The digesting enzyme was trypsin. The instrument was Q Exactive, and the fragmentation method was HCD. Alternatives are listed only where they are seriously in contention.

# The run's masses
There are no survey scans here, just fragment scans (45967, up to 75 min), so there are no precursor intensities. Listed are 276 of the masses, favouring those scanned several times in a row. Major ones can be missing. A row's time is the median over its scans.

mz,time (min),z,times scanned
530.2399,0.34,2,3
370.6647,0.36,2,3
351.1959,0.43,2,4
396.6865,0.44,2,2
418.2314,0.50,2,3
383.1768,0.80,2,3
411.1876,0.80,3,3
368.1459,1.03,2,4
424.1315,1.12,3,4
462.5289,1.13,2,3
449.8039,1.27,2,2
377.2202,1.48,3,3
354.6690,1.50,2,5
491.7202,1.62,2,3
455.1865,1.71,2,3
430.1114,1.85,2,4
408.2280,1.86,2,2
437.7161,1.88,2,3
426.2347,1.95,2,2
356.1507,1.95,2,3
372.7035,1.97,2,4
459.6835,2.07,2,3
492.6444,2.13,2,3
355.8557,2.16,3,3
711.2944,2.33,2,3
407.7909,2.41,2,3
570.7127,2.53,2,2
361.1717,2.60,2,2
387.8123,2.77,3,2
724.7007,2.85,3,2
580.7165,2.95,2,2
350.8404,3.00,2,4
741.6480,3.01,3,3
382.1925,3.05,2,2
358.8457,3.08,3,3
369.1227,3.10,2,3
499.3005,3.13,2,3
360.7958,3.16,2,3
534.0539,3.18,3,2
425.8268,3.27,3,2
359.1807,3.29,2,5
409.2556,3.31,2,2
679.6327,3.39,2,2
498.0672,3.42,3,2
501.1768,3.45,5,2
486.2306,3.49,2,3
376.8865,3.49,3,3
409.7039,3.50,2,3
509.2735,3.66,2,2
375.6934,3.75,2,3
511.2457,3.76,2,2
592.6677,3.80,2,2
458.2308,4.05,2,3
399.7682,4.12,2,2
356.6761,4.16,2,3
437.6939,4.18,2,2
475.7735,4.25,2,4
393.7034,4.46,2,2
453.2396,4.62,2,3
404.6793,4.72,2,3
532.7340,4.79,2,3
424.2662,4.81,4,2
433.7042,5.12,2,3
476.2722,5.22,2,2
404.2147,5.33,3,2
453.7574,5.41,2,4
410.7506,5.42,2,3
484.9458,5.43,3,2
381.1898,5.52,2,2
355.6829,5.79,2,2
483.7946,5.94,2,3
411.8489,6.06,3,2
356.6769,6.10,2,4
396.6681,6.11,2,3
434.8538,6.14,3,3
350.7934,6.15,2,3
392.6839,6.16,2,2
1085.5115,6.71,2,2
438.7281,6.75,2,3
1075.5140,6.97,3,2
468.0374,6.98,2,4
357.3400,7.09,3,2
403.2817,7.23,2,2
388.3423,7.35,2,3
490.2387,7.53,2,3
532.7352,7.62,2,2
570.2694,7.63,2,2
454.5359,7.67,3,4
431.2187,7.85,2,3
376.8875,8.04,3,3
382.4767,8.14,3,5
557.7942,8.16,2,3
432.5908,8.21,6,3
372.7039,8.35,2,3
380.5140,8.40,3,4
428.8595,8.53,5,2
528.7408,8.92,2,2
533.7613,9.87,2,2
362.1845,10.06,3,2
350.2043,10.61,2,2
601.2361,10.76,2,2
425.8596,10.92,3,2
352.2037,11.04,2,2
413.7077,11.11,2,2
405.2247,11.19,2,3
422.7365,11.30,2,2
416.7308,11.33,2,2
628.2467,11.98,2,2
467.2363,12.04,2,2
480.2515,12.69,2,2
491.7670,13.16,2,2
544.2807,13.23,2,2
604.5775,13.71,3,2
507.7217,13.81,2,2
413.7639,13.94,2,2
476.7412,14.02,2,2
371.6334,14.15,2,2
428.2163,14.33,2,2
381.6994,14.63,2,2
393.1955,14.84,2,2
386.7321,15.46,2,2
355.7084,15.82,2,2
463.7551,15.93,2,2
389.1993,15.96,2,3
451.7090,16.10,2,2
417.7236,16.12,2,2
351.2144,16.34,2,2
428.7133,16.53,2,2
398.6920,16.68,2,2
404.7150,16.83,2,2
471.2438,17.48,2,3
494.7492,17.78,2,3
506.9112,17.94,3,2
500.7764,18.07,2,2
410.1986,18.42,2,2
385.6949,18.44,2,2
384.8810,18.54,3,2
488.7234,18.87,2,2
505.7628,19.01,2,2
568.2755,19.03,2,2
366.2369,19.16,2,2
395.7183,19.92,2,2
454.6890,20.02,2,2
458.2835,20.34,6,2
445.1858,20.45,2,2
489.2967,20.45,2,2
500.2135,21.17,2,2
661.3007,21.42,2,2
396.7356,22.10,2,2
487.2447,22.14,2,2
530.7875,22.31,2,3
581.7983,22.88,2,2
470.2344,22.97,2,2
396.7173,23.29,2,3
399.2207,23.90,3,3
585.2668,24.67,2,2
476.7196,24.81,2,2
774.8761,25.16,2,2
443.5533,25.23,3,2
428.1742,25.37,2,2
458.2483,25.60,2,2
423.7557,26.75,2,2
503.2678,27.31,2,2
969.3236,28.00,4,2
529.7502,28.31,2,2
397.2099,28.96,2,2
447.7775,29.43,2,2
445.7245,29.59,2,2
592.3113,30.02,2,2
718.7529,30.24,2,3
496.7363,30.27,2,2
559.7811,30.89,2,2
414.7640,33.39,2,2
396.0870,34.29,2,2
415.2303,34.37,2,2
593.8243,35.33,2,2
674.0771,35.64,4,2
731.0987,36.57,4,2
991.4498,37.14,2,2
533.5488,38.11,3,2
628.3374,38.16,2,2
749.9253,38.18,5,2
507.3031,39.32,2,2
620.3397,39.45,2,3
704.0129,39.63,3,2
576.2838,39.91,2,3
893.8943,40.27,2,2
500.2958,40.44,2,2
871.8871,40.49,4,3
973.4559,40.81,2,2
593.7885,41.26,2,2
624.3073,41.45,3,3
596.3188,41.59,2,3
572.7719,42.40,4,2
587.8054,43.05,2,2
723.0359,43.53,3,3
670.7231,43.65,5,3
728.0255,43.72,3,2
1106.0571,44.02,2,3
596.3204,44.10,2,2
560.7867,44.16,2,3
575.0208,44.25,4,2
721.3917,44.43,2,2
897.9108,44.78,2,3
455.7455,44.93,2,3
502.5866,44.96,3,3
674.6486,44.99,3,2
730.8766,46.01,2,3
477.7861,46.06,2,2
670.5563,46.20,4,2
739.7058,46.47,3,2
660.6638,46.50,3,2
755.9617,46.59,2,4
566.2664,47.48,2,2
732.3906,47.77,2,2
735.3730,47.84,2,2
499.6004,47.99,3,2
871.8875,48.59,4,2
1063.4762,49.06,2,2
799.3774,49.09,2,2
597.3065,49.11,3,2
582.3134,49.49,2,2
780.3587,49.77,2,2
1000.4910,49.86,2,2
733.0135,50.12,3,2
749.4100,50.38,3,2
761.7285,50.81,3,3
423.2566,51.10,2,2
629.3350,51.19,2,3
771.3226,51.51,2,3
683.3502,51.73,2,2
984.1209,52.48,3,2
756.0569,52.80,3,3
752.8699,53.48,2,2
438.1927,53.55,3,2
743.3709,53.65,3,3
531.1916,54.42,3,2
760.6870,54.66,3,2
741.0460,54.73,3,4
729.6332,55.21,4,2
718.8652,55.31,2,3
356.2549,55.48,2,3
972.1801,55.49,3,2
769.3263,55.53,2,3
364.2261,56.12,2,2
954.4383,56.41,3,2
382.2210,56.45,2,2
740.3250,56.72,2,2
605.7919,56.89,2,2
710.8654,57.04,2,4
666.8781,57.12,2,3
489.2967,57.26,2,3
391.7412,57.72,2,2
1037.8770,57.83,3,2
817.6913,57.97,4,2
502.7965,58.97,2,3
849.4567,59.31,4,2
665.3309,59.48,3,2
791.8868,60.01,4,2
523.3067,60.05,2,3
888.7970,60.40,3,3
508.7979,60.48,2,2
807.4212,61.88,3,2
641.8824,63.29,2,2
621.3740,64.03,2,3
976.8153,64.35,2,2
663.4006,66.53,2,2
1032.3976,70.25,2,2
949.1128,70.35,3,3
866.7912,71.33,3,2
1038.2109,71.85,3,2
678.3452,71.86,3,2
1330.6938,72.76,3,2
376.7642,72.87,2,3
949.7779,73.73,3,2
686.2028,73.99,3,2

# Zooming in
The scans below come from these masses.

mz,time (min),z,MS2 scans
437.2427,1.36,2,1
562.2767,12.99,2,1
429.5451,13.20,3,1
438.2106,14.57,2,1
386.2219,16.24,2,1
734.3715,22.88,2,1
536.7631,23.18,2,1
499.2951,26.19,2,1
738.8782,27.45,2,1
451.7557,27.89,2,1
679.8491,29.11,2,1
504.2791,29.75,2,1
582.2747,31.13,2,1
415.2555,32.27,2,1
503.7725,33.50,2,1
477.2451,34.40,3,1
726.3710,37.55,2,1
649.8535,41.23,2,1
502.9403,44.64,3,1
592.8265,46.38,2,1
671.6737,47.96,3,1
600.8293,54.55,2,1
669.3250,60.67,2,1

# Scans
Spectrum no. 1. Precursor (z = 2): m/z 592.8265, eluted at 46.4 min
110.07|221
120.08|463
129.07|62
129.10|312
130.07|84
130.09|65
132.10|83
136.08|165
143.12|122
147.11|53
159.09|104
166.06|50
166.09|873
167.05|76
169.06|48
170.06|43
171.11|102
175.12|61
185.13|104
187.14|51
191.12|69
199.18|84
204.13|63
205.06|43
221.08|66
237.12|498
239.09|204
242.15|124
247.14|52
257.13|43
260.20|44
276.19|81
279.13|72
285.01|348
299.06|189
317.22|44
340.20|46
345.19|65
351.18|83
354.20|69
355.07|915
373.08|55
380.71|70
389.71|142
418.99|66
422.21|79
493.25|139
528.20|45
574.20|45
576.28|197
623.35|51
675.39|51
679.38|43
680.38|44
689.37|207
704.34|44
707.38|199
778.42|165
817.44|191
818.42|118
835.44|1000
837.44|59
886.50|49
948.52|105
Putative IDs:
1) VHNAATIAGIAF - 99%
Peak labels: 110.07: H immonium, 120.08: F immonium, 129.07: internal-AG, 143.12: internal-GI-CO, 166.09: y1, 171.11: internal-GI, 185.13: internal-IA, 237.12: y2, 242.15: internal-IAG, 257.13: internal-NAA, 345.19: b7-H2O(2+), 351.18: b3, 354.20: b7(2+), 380.71: b8-H2O(2+), 389.71: b8(2+), 422.21: b4, 493.25: b5, 689.37: b7-H2O, 707.38: b7, 778.42: b8, 817.44: b9-H2O, 818.42: b9-NH3, 835.44: b9, 948.52: b10

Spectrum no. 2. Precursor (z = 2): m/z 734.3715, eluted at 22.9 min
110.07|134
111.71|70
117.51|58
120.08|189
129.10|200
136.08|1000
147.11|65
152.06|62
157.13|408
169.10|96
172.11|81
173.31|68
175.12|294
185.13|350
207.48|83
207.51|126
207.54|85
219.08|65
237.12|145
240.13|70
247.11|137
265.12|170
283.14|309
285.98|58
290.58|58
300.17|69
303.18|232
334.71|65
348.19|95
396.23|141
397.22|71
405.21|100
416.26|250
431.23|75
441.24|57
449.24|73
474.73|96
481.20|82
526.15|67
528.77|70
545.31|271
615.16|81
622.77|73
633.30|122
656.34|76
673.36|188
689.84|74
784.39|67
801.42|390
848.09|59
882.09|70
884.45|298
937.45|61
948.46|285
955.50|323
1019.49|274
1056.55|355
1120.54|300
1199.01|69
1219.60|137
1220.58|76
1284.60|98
Putative IDs:
1) ALYTAM(ox)QQELQR - 99%
Peak labels: 136.08: Y immonium, 157.13: a2, 175.12: y1, 185.13: b2, 219.08: internal-AM(ox), 237.12: internal-YT-CO, 247.11: internal-YT-H2O, 265.12: internal-YT, 303.18: y2, 348.19: b3, 416.26: y3, 431.23: b4-H2O, 449.24: b4, 474.73: y7(2+), 545.31: y4, 633.30: y10-H2O(2+), 656.34: y5-NH3, 673.36: y5, 689.84: y11-H2O(2+), 784.39: y6-NH3, 801.42: y6, 948.46: y7, 955.50: y8-CH4SO, 1019.49: y8, 1056.55: y9-CH4SO, 1120.54: y9, 1219.60: y10-CH4SO

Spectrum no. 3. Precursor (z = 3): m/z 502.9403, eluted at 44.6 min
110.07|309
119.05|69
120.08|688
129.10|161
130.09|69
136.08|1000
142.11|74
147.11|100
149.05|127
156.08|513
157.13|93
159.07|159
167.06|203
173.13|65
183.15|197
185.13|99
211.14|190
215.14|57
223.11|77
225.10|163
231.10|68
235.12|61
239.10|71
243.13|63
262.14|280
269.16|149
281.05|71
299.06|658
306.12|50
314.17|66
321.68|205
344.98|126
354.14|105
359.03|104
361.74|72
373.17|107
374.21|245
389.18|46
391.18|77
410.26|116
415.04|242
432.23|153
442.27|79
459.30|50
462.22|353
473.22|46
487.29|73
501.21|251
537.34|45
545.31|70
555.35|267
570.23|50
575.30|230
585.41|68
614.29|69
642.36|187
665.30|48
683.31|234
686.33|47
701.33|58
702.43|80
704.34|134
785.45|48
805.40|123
Putative IDs:
1) KALELFTEIAEDK - 99%
Peak labels: 120.08: F immonium, 129.10: y1-H2O, 130.09: y1-NH3, 147.11: y1, 262.14: y2, 314.17: internal-ALE, 373.17: y3-H2O, 391.18: y3, 442.27: b4, 462.22: y4, 537.34: b5-H2O, 555.35: b5, 575.30: y5, 686.33: y6-H2O, 704.34: y6, 785.45: b7-H2O, 805.40: y7

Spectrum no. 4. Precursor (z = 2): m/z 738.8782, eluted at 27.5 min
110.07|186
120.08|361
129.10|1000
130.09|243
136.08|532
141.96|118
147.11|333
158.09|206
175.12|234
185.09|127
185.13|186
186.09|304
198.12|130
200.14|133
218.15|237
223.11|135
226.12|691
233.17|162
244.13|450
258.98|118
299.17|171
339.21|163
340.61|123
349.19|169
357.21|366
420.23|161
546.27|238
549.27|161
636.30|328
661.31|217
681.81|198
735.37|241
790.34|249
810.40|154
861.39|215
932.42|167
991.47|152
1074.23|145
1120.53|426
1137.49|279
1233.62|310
Putative IDs:
1) DKIEQQVSEAMAK - 99%
Peak labels: 129.10: y1-H2O, 130.09: y1-NH3, 147.11: y1, 200.14: y2-H2O, 218.15: y2, 226.12: b2-H2O, 244.13: b2, 339.21: b3-H2O, 349.19: y3, 357.21: b3, 420.23: y4, 549.27: y5, 636.30: y6, 735.37: y7, 991.47: y9, 1120.53: y10, 1233.62: y11

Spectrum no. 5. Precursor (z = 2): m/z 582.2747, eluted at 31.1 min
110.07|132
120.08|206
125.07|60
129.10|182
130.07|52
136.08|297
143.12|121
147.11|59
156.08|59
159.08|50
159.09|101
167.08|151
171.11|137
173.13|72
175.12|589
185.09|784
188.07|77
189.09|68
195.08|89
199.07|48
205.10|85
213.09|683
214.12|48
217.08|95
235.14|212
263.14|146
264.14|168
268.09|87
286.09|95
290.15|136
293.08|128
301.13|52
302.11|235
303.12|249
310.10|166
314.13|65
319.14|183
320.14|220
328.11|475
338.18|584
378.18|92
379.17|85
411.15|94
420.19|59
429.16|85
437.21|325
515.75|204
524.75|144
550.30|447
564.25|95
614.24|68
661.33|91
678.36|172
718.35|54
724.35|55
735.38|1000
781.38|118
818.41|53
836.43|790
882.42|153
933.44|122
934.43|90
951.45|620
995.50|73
Putative IDs:
1) DPDTGQLFDR - 99%
Peak labels: 120.08: F immonium, 159.08: internal-TG, 175.12: y1, 185.09: a2, 189.09: internal-DT-CO, 195.08: b2-H2O, 199.07: internal-DT-H2O, 213.09: b2, 217.08: internal-DT, 290.15: y2, 310.10: b3-H2O, 314.13: internal-PDT, 328.11: b3, 411.15: b4-H2O, 420.19: y3-NH3, 429.16: b4, 437.21: y3, 515.75: y9-H2O(2+), 524.75: y9(2+), 550.30: y4, 614.24: b6, 661.33: y5-NH3, 678.36: y5, 718.35: y6-NH3, 735.38: y6, 818.41: y7-H2O, 836.43: y7, 933.44: y8-H2O, 934.43: y8-NH3, 951.45: y8

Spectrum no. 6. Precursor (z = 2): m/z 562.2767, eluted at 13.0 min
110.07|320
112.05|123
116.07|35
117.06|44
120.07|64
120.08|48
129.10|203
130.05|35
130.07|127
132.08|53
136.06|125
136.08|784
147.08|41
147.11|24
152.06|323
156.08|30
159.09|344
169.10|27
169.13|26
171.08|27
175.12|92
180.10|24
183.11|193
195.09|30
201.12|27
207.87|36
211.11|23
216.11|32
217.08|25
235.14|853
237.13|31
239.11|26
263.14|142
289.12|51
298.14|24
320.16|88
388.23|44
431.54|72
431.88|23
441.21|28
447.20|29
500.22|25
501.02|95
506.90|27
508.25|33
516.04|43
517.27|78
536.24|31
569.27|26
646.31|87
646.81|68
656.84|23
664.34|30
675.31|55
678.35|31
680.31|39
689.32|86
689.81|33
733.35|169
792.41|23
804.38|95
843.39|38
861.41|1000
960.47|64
Putative IDs:
1) YVGASEENVR - 99%
Peak labels: 136.08: Y immonium, 175.12: y1, 217.08: internal-SE, 235.14: a2, 263.14: b2, 320.16: b3, 388.23: y3, 517.27: y4, 646.31: y5, 733.35: y6, 804.38: y7, 843.39: y8-H2O, 861.41: y8, 960.47: y9

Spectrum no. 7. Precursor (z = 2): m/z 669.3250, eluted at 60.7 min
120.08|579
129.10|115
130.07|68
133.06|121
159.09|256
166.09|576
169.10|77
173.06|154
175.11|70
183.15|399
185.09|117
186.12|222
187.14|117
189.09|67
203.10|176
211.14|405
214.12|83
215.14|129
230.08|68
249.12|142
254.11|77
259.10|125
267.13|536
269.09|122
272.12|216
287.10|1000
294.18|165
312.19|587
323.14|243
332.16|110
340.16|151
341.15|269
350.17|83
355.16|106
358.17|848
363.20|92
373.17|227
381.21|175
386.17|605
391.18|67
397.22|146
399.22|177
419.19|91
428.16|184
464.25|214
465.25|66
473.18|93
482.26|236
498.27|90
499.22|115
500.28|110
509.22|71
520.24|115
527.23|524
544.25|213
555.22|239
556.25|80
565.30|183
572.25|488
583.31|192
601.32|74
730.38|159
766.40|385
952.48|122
Putative IDs:
1) GDNVWPITSTTF - 99%
Peak labels: 120.08: F immonium, 159.09: W immonium, 166.09: y1, 173.06: b2, 249.12: y2-H2O, 259.10: a3, 267.13: y2, 269.09: b3-H2O, 287.10: b3, 294.18: internal-PIT-H2O, 312.19: internal-PIT, 350.17: y3-H2O, 358.17: a4, 386.17: b4, 391.18: internal-TSTT, 397.22: internal-WPI, 399.22: internal-PITS, 498.27: internal-WPIT, 544.25: a5, 555.22: b5-NH3, 572.25: b5, 601.32: internal-PITSTT, 766.40: y7, 952.48: y8

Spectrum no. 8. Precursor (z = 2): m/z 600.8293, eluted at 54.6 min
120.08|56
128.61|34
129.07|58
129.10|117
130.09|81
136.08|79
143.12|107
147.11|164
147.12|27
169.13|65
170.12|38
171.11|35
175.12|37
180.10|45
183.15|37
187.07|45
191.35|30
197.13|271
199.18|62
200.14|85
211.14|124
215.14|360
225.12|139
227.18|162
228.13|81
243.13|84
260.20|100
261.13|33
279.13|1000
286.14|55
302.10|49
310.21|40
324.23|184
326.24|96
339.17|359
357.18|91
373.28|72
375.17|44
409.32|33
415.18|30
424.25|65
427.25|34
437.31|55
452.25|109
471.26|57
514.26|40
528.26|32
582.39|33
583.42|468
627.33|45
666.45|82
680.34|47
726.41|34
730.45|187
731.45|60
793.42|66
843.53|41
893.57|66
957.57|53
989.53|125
Putative IDs: none found

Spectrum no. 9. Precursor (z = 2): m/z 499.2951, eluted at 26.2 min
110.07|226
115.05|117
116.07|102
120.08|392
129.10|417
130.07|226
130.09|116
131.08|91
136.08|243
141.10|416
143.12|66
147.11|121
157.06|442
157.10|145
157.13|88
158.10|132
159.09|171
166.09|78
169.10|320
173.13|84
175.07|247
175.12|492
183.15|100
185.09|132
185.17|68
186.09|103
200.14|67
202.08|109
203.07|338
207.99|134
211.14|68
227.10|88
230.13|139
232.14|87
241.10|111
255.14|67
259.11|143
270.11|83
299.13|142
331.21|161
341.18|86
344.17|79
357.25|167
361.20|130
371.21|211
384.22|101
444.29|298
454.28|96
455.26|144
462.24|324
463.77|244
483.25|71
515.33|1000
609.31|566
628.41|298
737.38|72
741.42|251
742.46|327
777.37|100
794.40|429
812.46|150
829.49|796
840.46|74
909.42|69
Putative IDs:
1) APSNLAIVGR - 99%
Peak labels: 141.10: a2, 158.10: y1-NH3, 169.10: b2, 175.12: y1, 232.14: y2, 299.13: internal-PSN, 331.21: y3, 444.29: y4, 455.26: y9-NH3(2+), 463.77: y9(2+), 483.25: b5, 515.33: y5, 628.41: y6, 742.46: y7, 812.46: y8-NH3, 829.49: y8

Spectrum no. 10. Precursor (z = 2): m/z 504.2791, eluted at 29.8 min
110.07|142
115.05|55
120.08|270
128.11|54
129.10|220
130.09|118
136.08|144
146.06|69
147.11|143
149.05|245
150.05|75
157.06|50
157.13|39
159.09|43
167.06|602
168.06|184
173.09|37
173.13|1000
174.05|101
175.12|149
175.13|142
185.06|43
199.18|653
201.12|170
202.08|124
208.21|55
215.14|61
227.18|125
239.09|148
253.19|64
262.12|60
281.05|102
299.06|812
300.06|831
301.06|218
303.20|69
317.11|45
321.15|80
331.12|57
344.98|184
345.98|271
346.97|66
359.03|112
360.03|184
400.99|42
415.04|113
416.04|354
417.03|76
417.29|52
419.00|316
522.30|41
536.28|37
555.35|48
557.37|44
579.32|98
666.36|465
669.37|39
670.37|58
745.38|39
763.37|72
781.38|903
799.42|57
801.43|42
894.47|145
Putative IDs:
1) LLDSGAIYR - 99%
Peak labels: 136.08: Y immonium, 175.12: y1, 199.18: a2, 227.18: b2, 321.15: y2-NH3, 331.12: internal-DSGA, 522.30: y4, 579.32: y5, 666.36: y6, 670.37: b7, 763.37: y7-H2O, 781.38: y7, 894.47: y8

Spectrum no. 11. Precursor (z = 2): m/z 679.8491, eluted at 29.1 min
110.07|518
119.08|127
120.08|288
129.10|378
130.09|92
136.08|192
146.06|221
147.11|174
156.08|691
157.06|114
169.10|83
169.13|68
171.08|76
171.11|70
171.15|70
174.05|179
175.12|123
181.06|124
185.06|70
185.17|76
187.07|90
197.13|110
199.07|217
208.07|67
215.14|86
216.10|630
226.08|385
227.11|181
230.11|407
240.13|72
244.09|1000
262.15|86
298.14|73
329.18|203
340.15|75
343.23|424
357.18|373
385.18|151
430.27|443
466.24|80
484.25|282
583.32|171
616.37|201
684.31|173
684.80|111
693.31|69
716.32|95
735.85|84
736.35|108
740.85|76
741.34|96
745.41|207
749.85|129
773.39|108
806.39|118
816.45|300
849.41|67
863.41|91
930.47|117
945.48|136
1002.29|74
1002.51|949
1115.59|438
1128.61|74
Putative IDs:
1) NELGEAESVSPVK - 99%
Peak labels: 129.10: y1-H2O, 130.09: y1-NH3, 147.11: y1, 169.13: internal-PV-CO, 171.11: internal-LG, 187.07: internal-GE, 197.13: internal-PV, 216.10: a2, 226.08: b2-H2O, 244.09: b2, 329.18: a3, 340.15: b3-NH3, 343.23: y3, 357.18: b3, 430.27: y4, 745.41: y7, 816.45: y8, 1002.51: y10, 1115.59: y11

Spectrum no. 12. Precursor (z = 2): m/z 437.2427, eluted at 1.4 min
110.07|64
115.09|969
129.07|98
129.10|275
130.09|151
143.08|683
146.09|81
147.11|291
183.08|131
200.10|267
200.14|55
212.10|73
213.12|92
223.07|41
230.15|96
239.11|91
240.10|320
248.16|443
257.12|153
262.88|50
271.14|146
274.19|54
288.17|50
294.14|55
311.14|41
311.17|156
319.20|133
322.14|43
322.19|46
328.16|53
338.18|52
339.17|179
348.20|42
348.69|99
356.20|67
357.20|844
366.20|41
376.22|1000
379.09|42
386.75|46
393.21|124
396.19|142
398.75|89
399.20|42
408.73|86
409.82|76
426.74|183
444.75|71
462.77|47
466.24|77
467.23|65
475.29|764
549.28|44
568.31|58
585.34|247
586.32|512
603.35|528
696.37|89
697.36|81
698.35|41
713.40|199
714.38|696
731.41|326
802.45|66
Putative IDs:
1) AAQQVGATK - 99%
Peak labels: 115.09: a2, 129.07: internal-GA, 129.10: y1-H2O, 130.09: y1-NH3, 143.08: b2, 147.11: y1, 200.10: internal-AQ, 230.15: y2-H2O, 248.16: y2, 257.12: internal-QQ, 271.14: b3, 319.20: y3, 328.16: internal-AQQ, 356.20: internal-QQV, 357.20: y7-H2O(2+), 366.20: y7(2+), 376.22: y4, 393.21: y8-NH3(2+), 399.20: b4, 475.29: y5, 585.34: y6-H2O, 586.32: y6-NH3, 603.35: y6, 713.40: y7-H2O, 714.38: y7-NH3, 731.41: y7, 802.45: y8

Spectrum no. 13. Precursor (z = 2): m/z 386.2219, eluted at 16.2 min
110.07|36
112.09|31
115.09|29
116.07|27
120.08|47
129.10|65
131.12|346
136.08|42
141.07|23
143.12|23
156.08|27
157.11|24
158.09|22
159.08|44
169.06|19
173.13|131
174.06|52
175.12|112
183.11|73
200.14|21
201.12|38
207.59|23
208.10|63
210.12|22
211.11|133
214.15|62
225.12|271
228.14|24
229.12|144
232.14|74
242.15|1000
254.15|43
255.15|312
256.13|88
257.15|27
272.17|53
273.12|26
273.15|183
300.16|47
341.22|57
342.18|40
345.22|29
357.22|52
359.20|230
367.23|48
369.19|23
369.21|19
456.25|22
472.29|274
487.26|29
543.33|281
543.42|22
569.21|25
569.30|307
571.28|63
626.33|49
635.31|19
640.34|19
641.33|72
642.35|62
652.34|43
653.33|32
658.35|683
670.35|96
Putative IDs:
1) LN(deam)AISPR - 99%
Peak labels: 112.09: R-NH3 immonium, 157.11: y1-H2O, 158.09: y1-NH3, 175.12: y1, 201.12: a2, 211.11: b2-H2O, 228.14: y4-NH3(2+), 229.12: b2, 255.15: y2-NH3, 272.17: y2, 300.16: b3, 342.18: y3-NH3, 359.20: y3, 369.21: internal-AISP, 472.29: y4, 543.33: y5, 640.34: y6-H2O, 641.33: y6-NH3, 658.35: y6

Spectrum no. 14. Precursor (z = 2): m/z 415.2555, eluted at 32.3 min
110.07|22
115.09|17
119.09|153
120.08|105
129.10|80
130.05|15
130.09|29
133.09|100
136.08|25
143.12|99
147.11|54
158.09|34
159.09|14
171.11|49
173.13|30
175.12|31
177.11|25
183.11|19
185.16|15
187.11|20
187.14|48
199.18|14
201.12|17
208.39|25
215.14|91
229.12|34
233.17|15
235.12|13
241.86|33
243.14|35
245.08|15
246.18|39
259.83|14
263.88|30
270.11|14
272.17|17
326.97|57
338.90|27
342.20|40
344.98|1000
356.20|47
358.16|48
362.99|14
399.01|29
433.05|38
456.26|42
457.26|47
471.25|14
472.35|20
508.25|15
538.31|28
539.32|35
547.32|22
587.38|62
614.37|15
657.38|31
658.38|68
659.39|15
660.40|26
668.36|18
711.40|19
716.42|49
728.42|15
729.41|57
Putative IDs:
1) LEDLLVK - 65%
2) ELDLVLK - 25%
Peak labels for the leading candidate: 129.10: y1-H2O, 130.09: y1-NH3, 147.11: y1, 215.14: a2, 243.14: b2, 246.18: y2, 358.16: b3, 471.25: b4, 472.35: y4, 587.38: y5, 716.42: y6

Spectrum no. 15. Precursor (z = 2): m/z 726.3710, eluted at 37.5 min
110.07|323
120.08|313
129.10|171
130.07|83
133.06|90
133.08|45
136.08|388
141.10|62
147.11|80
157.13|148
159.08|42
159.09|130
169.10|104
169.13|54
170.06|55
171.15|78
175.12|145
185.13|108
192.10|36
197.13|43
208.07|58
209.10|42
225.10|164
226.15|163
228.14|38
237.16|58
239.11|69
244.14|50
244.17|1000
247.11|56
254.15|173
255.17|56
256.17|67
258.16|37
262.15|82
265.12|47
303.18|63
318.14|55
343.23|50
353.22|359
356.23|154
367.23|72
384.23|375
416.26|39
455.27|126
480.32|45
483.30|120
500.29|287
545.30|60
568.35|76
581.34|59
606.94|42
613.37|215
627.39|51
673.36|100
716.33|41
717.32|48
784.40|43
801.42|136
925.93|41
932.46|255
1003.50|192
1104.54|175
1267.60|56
Against scan 2, the neutral mass is about 16.00 Da lighter. The peaks in common include that scan's b2, y1, y2, y3, y4, y5 and y6. Shifted by that mass: that scan's y7 to 932.46, y8 to 1003.50, y9 to 1104.54.
Putative IDs:
1) ALYTAMQQELQR - 99%
Peak labels: 136.08: Y immonium, 157.13: a2, 175.12: y1, 185.13: b2, 303.18: y2, 416.26: y3, 545.30: y4, 673.36: y5, 784.40: y6-NH3, 801.42: y6, 932.46: y7, 1003.50: y8, 1104.54: y9, 1267.60: y10

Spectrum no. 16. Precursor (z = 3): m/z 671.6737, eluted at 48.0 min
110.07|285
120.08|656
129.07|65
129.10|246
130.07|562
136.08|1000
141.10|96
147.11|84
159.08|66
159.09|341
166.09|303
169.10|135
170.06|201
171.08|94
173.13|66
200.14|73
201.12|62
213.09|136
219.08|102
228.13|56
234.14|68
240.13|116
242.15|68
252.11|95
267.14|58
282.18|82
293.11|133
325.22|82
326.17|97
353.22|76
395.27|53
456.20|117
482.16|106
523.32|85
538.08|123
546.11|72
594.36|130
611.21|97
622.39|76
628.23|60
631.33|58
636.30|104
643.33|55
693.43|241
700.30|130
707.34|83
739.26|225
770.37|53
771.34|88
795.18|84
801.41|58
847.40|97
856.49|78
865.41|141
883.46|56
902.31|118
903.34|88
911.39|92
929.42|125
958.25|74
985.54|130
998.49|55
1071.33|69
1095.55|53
Putative IDs:
1) APAILQVYEVGTATM(ox)M(ox)ASK - 99%
Peak labels: 129.10: y1-H2O, 136.08: Y immonium, 141.10: a2, 147.11: y1, 169.10: b2, 234.14: y2, 240.13: b3, 282.18: internal-PAI, 325.22: a4, 353.22: b4, 395.27: internal-PAIL, 456.20: y9-H2O(2+), 523.32: internal-PAILQ, 594.36: b6, 622.39: internal-PAILQV, 636.30: y6-CH4SO, 693.43: b7, 700.30: y6, 707.34: y7-CH4SO, 771.34: y7, 856.49: b8, 865.41: y9-CH4SO, 911.39: y9-H2O, 929.42: y9, 985.54: b9

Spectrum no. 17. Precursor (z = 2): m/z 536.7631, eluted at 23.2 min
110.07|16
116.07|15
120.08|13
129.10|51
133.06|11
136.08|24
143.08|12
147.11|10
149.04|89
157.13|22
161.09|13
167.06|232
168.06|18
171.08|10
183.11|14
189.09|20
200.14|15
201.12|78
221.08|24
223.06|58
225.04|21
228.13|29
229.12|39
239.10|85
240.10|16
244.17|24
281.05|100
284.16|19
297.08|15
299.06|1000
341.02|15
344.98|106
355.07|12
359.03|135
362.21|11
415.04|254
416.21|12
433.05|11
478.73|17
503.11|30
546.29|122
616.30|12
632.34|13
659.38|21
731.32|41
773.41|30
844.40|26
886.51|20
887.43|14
Putative IDs:
1) DLIDEDQPK - 90%
Peak labels: 129.10: y1-H2O, 147.11: y1, 201.12: a2, 229.12: b2, 244.17: y2, 616.30: y5, 731.32: y6, 844.40: y7

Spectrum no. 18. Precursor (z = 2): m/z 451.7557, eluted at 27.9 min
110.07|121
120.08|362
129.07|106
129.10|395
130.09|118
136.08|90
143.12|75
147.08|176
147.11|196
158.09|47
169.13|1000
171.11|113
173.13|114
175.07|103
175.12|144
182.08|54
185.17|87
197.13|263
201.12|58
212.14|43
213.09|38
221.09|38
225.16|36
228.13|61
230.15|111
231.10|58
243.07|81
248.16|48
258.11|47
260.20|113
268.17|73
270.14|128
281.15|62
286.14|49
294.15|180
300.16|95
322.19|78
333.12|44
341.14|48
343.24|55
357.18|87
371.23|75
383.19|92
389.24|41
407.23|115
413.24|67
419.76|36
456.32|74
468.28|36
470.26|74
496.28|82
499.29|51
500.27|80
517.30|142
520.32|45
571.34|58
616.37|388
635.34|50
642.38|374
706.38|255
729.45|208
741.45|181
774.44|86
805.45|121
Putative IDs:
1) PVADILM(ox)K - 99%
Peak labels: 129.10: y1-H2O, 130.09: y1-NH3, 147.11: y1, 169.13: a2, 197.13: b2, 230.15: y2-CH4SO, 268.17: b3, 286.14: internal-VAD, 294.15: y2, 300.16: internal-ADI, 343.24: y3-CH4SO, 383.19: b4, 407.23: y3, 413.24: internal-ADIL, 419.76: parent-CH4SO(2+), 456.32: y4-CH4SO, 468.28: a5, 496.28: b5, 520.32: y4, 635.34: y5, 642.38: y6-CH4SO, 706.38: y6, 741.45: y7-CH4SO, 805.45: y7

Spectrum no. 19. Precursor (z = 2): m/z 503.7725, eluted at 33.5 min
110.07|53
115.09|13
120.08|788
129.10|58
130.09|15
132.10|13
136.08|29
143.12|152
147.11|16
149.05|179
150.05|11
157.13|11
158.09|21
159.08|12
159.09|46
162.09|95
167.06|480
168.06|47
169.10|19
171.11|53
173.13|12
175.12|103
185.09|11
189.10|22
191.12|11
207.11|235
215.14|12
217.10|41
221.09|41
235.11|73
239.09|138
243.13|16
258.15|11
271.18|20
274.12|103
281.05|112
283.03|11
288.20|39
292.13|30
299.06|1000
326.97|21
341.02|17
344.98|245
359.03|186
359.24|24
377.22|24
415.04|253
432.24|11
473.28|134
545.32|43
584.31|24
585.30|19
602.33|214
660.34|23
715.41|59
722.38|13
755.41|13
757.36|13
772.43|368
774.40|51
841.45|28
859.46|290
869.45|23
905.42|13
Putative IDs:
1) FSGLENALR - 99%
Peak labels: 120.08: F immonium, 143.12: internal-GL-CO, 158.09: y1-NH3, 171.11: internal-GL, 175.12: y1, 207.11: a2, 215.14: internal-LE-CO, 217.10: b2-H2O, 235.11: b2, 243.13: internal-LE, 258.15: internal-SGL, 271.18: y2-NH3, 274.12: b3-H2O, 288.20: y2, 292.13: b3, 359.24: y3, 473.28: y4, 584.31: y5-H2O, 585.30: y5-NH3, 602.33: y5, 715.41: y6, 755.41: y7-NH3, 772.43: y7, 841.45: y8-H2O, 859.46: y8

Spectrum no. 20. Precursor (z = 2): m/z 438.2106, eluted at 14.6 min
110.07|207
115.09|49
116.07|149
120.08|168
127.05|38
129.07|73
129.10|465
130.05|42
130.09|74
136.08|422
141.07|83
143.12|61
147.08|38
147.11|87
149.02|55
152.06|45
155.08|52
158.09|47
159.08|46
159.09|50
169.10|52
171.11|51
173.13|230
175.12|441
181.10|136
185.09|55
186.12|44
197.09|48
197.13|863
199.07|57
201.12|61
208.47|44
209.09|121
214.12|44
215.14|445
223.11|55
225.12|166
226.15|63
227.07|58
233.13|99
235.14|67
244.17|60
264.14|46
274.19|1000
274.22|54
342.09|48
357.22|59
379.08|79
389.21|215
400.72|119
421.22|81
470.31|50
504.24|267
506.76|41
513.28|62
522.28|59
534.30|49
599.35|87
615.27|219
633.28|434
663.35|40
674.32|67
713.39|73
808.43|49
Putative IDs:
1) ELEDDVR - 90%
Peak labels: 158.09: y1-NH3, 175.12: y1, 215.14: a2, 225.12: b2-H2O, 274.19: y2, 389.21: y3, 504.24: y4, 615.27: y5-H2O, 633.28: y5

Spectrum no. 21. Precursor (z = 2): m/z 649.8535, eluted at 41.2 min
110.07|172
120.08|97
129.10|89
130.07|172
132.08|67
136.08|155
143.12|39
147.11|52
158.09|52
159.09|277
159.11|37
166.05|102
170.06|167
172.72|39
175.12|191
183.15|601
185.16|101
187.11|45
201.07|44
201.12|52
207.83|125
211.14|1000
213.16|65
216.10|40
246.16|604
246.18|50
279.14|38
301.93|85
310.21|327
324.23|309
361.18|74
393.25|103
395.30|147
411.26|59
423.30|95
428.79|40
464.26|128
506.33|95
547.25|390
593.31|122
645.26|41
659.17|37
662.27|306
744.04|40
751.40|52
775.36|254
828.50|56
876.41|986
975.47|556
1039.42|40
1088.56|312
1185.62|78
Putative IDs:
1) LPLVTIDGEDAR - 99%
Peak labels: 158.09: y1-NH3, 175.12: y1, 183.15: a2, 185.16: internal-LV-CO, 201.12: internal-VT, 211.14: b2, 213.16: internal-LV, 246.16: y2, 310.21: internal-PLV, 324.23: b3, 361.18: y3, 395.30: a4, 411.26: internal-PLVT, 423.30: b4, 506.33: b5-H2O, 547.25: y5, 593.31: y11(2+), 662.27: y6, 775.36: y7, 876.41: y8, 975.47: y9, 1088.56: y10, 1185.62: y11

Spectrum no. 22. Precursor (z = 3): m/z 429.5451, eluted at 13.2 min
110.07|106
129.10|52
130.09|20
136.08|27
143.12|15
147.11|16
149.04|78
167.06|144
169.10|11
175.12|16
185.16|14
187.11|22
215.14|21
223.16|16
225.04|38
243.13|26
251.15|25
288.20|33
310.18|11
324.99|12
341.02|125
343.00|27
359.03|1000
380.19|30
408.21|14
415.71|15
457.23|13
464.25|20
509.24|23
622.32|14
Putative IDs:
1) HLEELHAM(ox)YK - 99%
Peak labels: 110.07: H immonium, 129.10: y1-H2O, 130.09: y1-NH3, 136.08: Y immonium, 147.11: y1, 223.16: a2, 251.15: b2, 310.18: y2, 380.19: b3, 408.21: parent-CH4SO(3+), 415.71: b7(2+), 464.25: y4-CH4SO, 509.24: b4, 622.32: b5

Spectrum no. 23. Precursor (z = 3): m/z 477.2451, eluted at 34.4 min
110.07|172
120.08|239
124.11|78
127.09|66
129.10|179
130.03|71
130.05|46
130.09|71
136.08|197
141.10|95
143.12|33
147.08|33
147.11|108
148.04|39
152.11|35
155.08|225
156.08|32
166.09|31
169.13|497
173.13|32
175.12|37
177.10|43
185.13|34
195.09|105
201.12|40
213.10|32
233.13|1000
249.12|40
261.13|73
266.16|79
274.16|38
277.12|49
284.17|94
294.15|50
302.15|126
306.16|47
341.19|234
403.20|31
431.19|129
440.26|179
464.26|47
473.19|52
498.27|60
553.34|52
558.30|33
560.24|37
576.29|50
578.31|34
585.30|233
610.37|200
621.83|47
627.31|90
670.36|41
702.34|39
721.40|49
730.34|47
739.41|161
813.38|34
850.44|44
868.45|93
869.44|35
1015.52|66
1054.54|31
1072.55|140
Putative IDs:
1) M(ox)IPGFEEGLVGHK - 99%
Peak labels: 110.07: H immonium, 120.08: F immonium, 127.09: internal-PG-CO, 129.10: y1-H2O, 130.09: y1-NH3, 147.11: y1, 155.08: internal-PG, 195.09: internal-GH, 233.13: a2, 249.12: internal-FE-CO, 261.13: b2, 266.16: y2-H2O, 277.12: internal-FE, 284.17: y2, 302.15: internal-PGF, 341.19: y3, 431.19: internal-PGFE, 440.26: y4, 498.27: b5-CH4SO, 553.34: y5, 560.24: internal-PGFEE, 576.29: y11-H2O(2+), 585.30: y11(2+), 610.37: y6, 627.31: b6-CH4SO, 721.40: y7-H2O, 739.41: y7, 813.38: b8-CH4SO, 850.44: y8-H2O, 868.45: y8, 1015.52: y9, 1054.54: y10-H2O, 1072.55: y10

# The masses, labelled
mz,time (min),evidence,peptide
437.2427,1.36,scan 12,AAQQVGATK
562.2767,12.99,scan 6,YVGASEENVR
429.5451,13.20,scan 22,HLEELHAM(ox)YK
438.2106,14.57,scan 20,ELEDDVR
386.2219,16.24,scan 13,LN(deam)AISPR
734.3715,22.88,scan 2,ALYTAM(ox)QQELQR
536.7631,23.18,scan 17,DLIDEDQPK
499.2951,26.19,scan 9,APSNLAIVGR
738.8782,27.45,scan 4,DKIEQQVSEAMAK
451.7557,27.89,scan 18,PVADILM(ox)K
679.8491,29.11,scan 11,NELGEAESVSPVK
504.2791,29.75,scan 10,LLDSGAIYR
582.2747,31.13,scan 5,DPDTGQLFDR
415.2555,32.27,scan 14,LEDLLVK (uncertain)
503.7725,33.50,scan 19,FSGLENALR
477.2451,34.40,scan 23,M(ox)IPGFEEGLVGHK
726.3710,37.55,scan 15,ALYTAMQQELQR
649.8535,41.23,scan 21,LPLVTIDGEDAR
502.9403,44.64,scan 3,KALELFTEIAEDK
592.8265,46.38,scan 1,VHNAATIAGIAF
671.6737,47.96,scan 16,APAILQVYEVGTATM(ox)M(ox)ASK
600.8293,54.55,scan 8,not assigned
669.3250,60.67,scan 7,GDNVWPITSTTF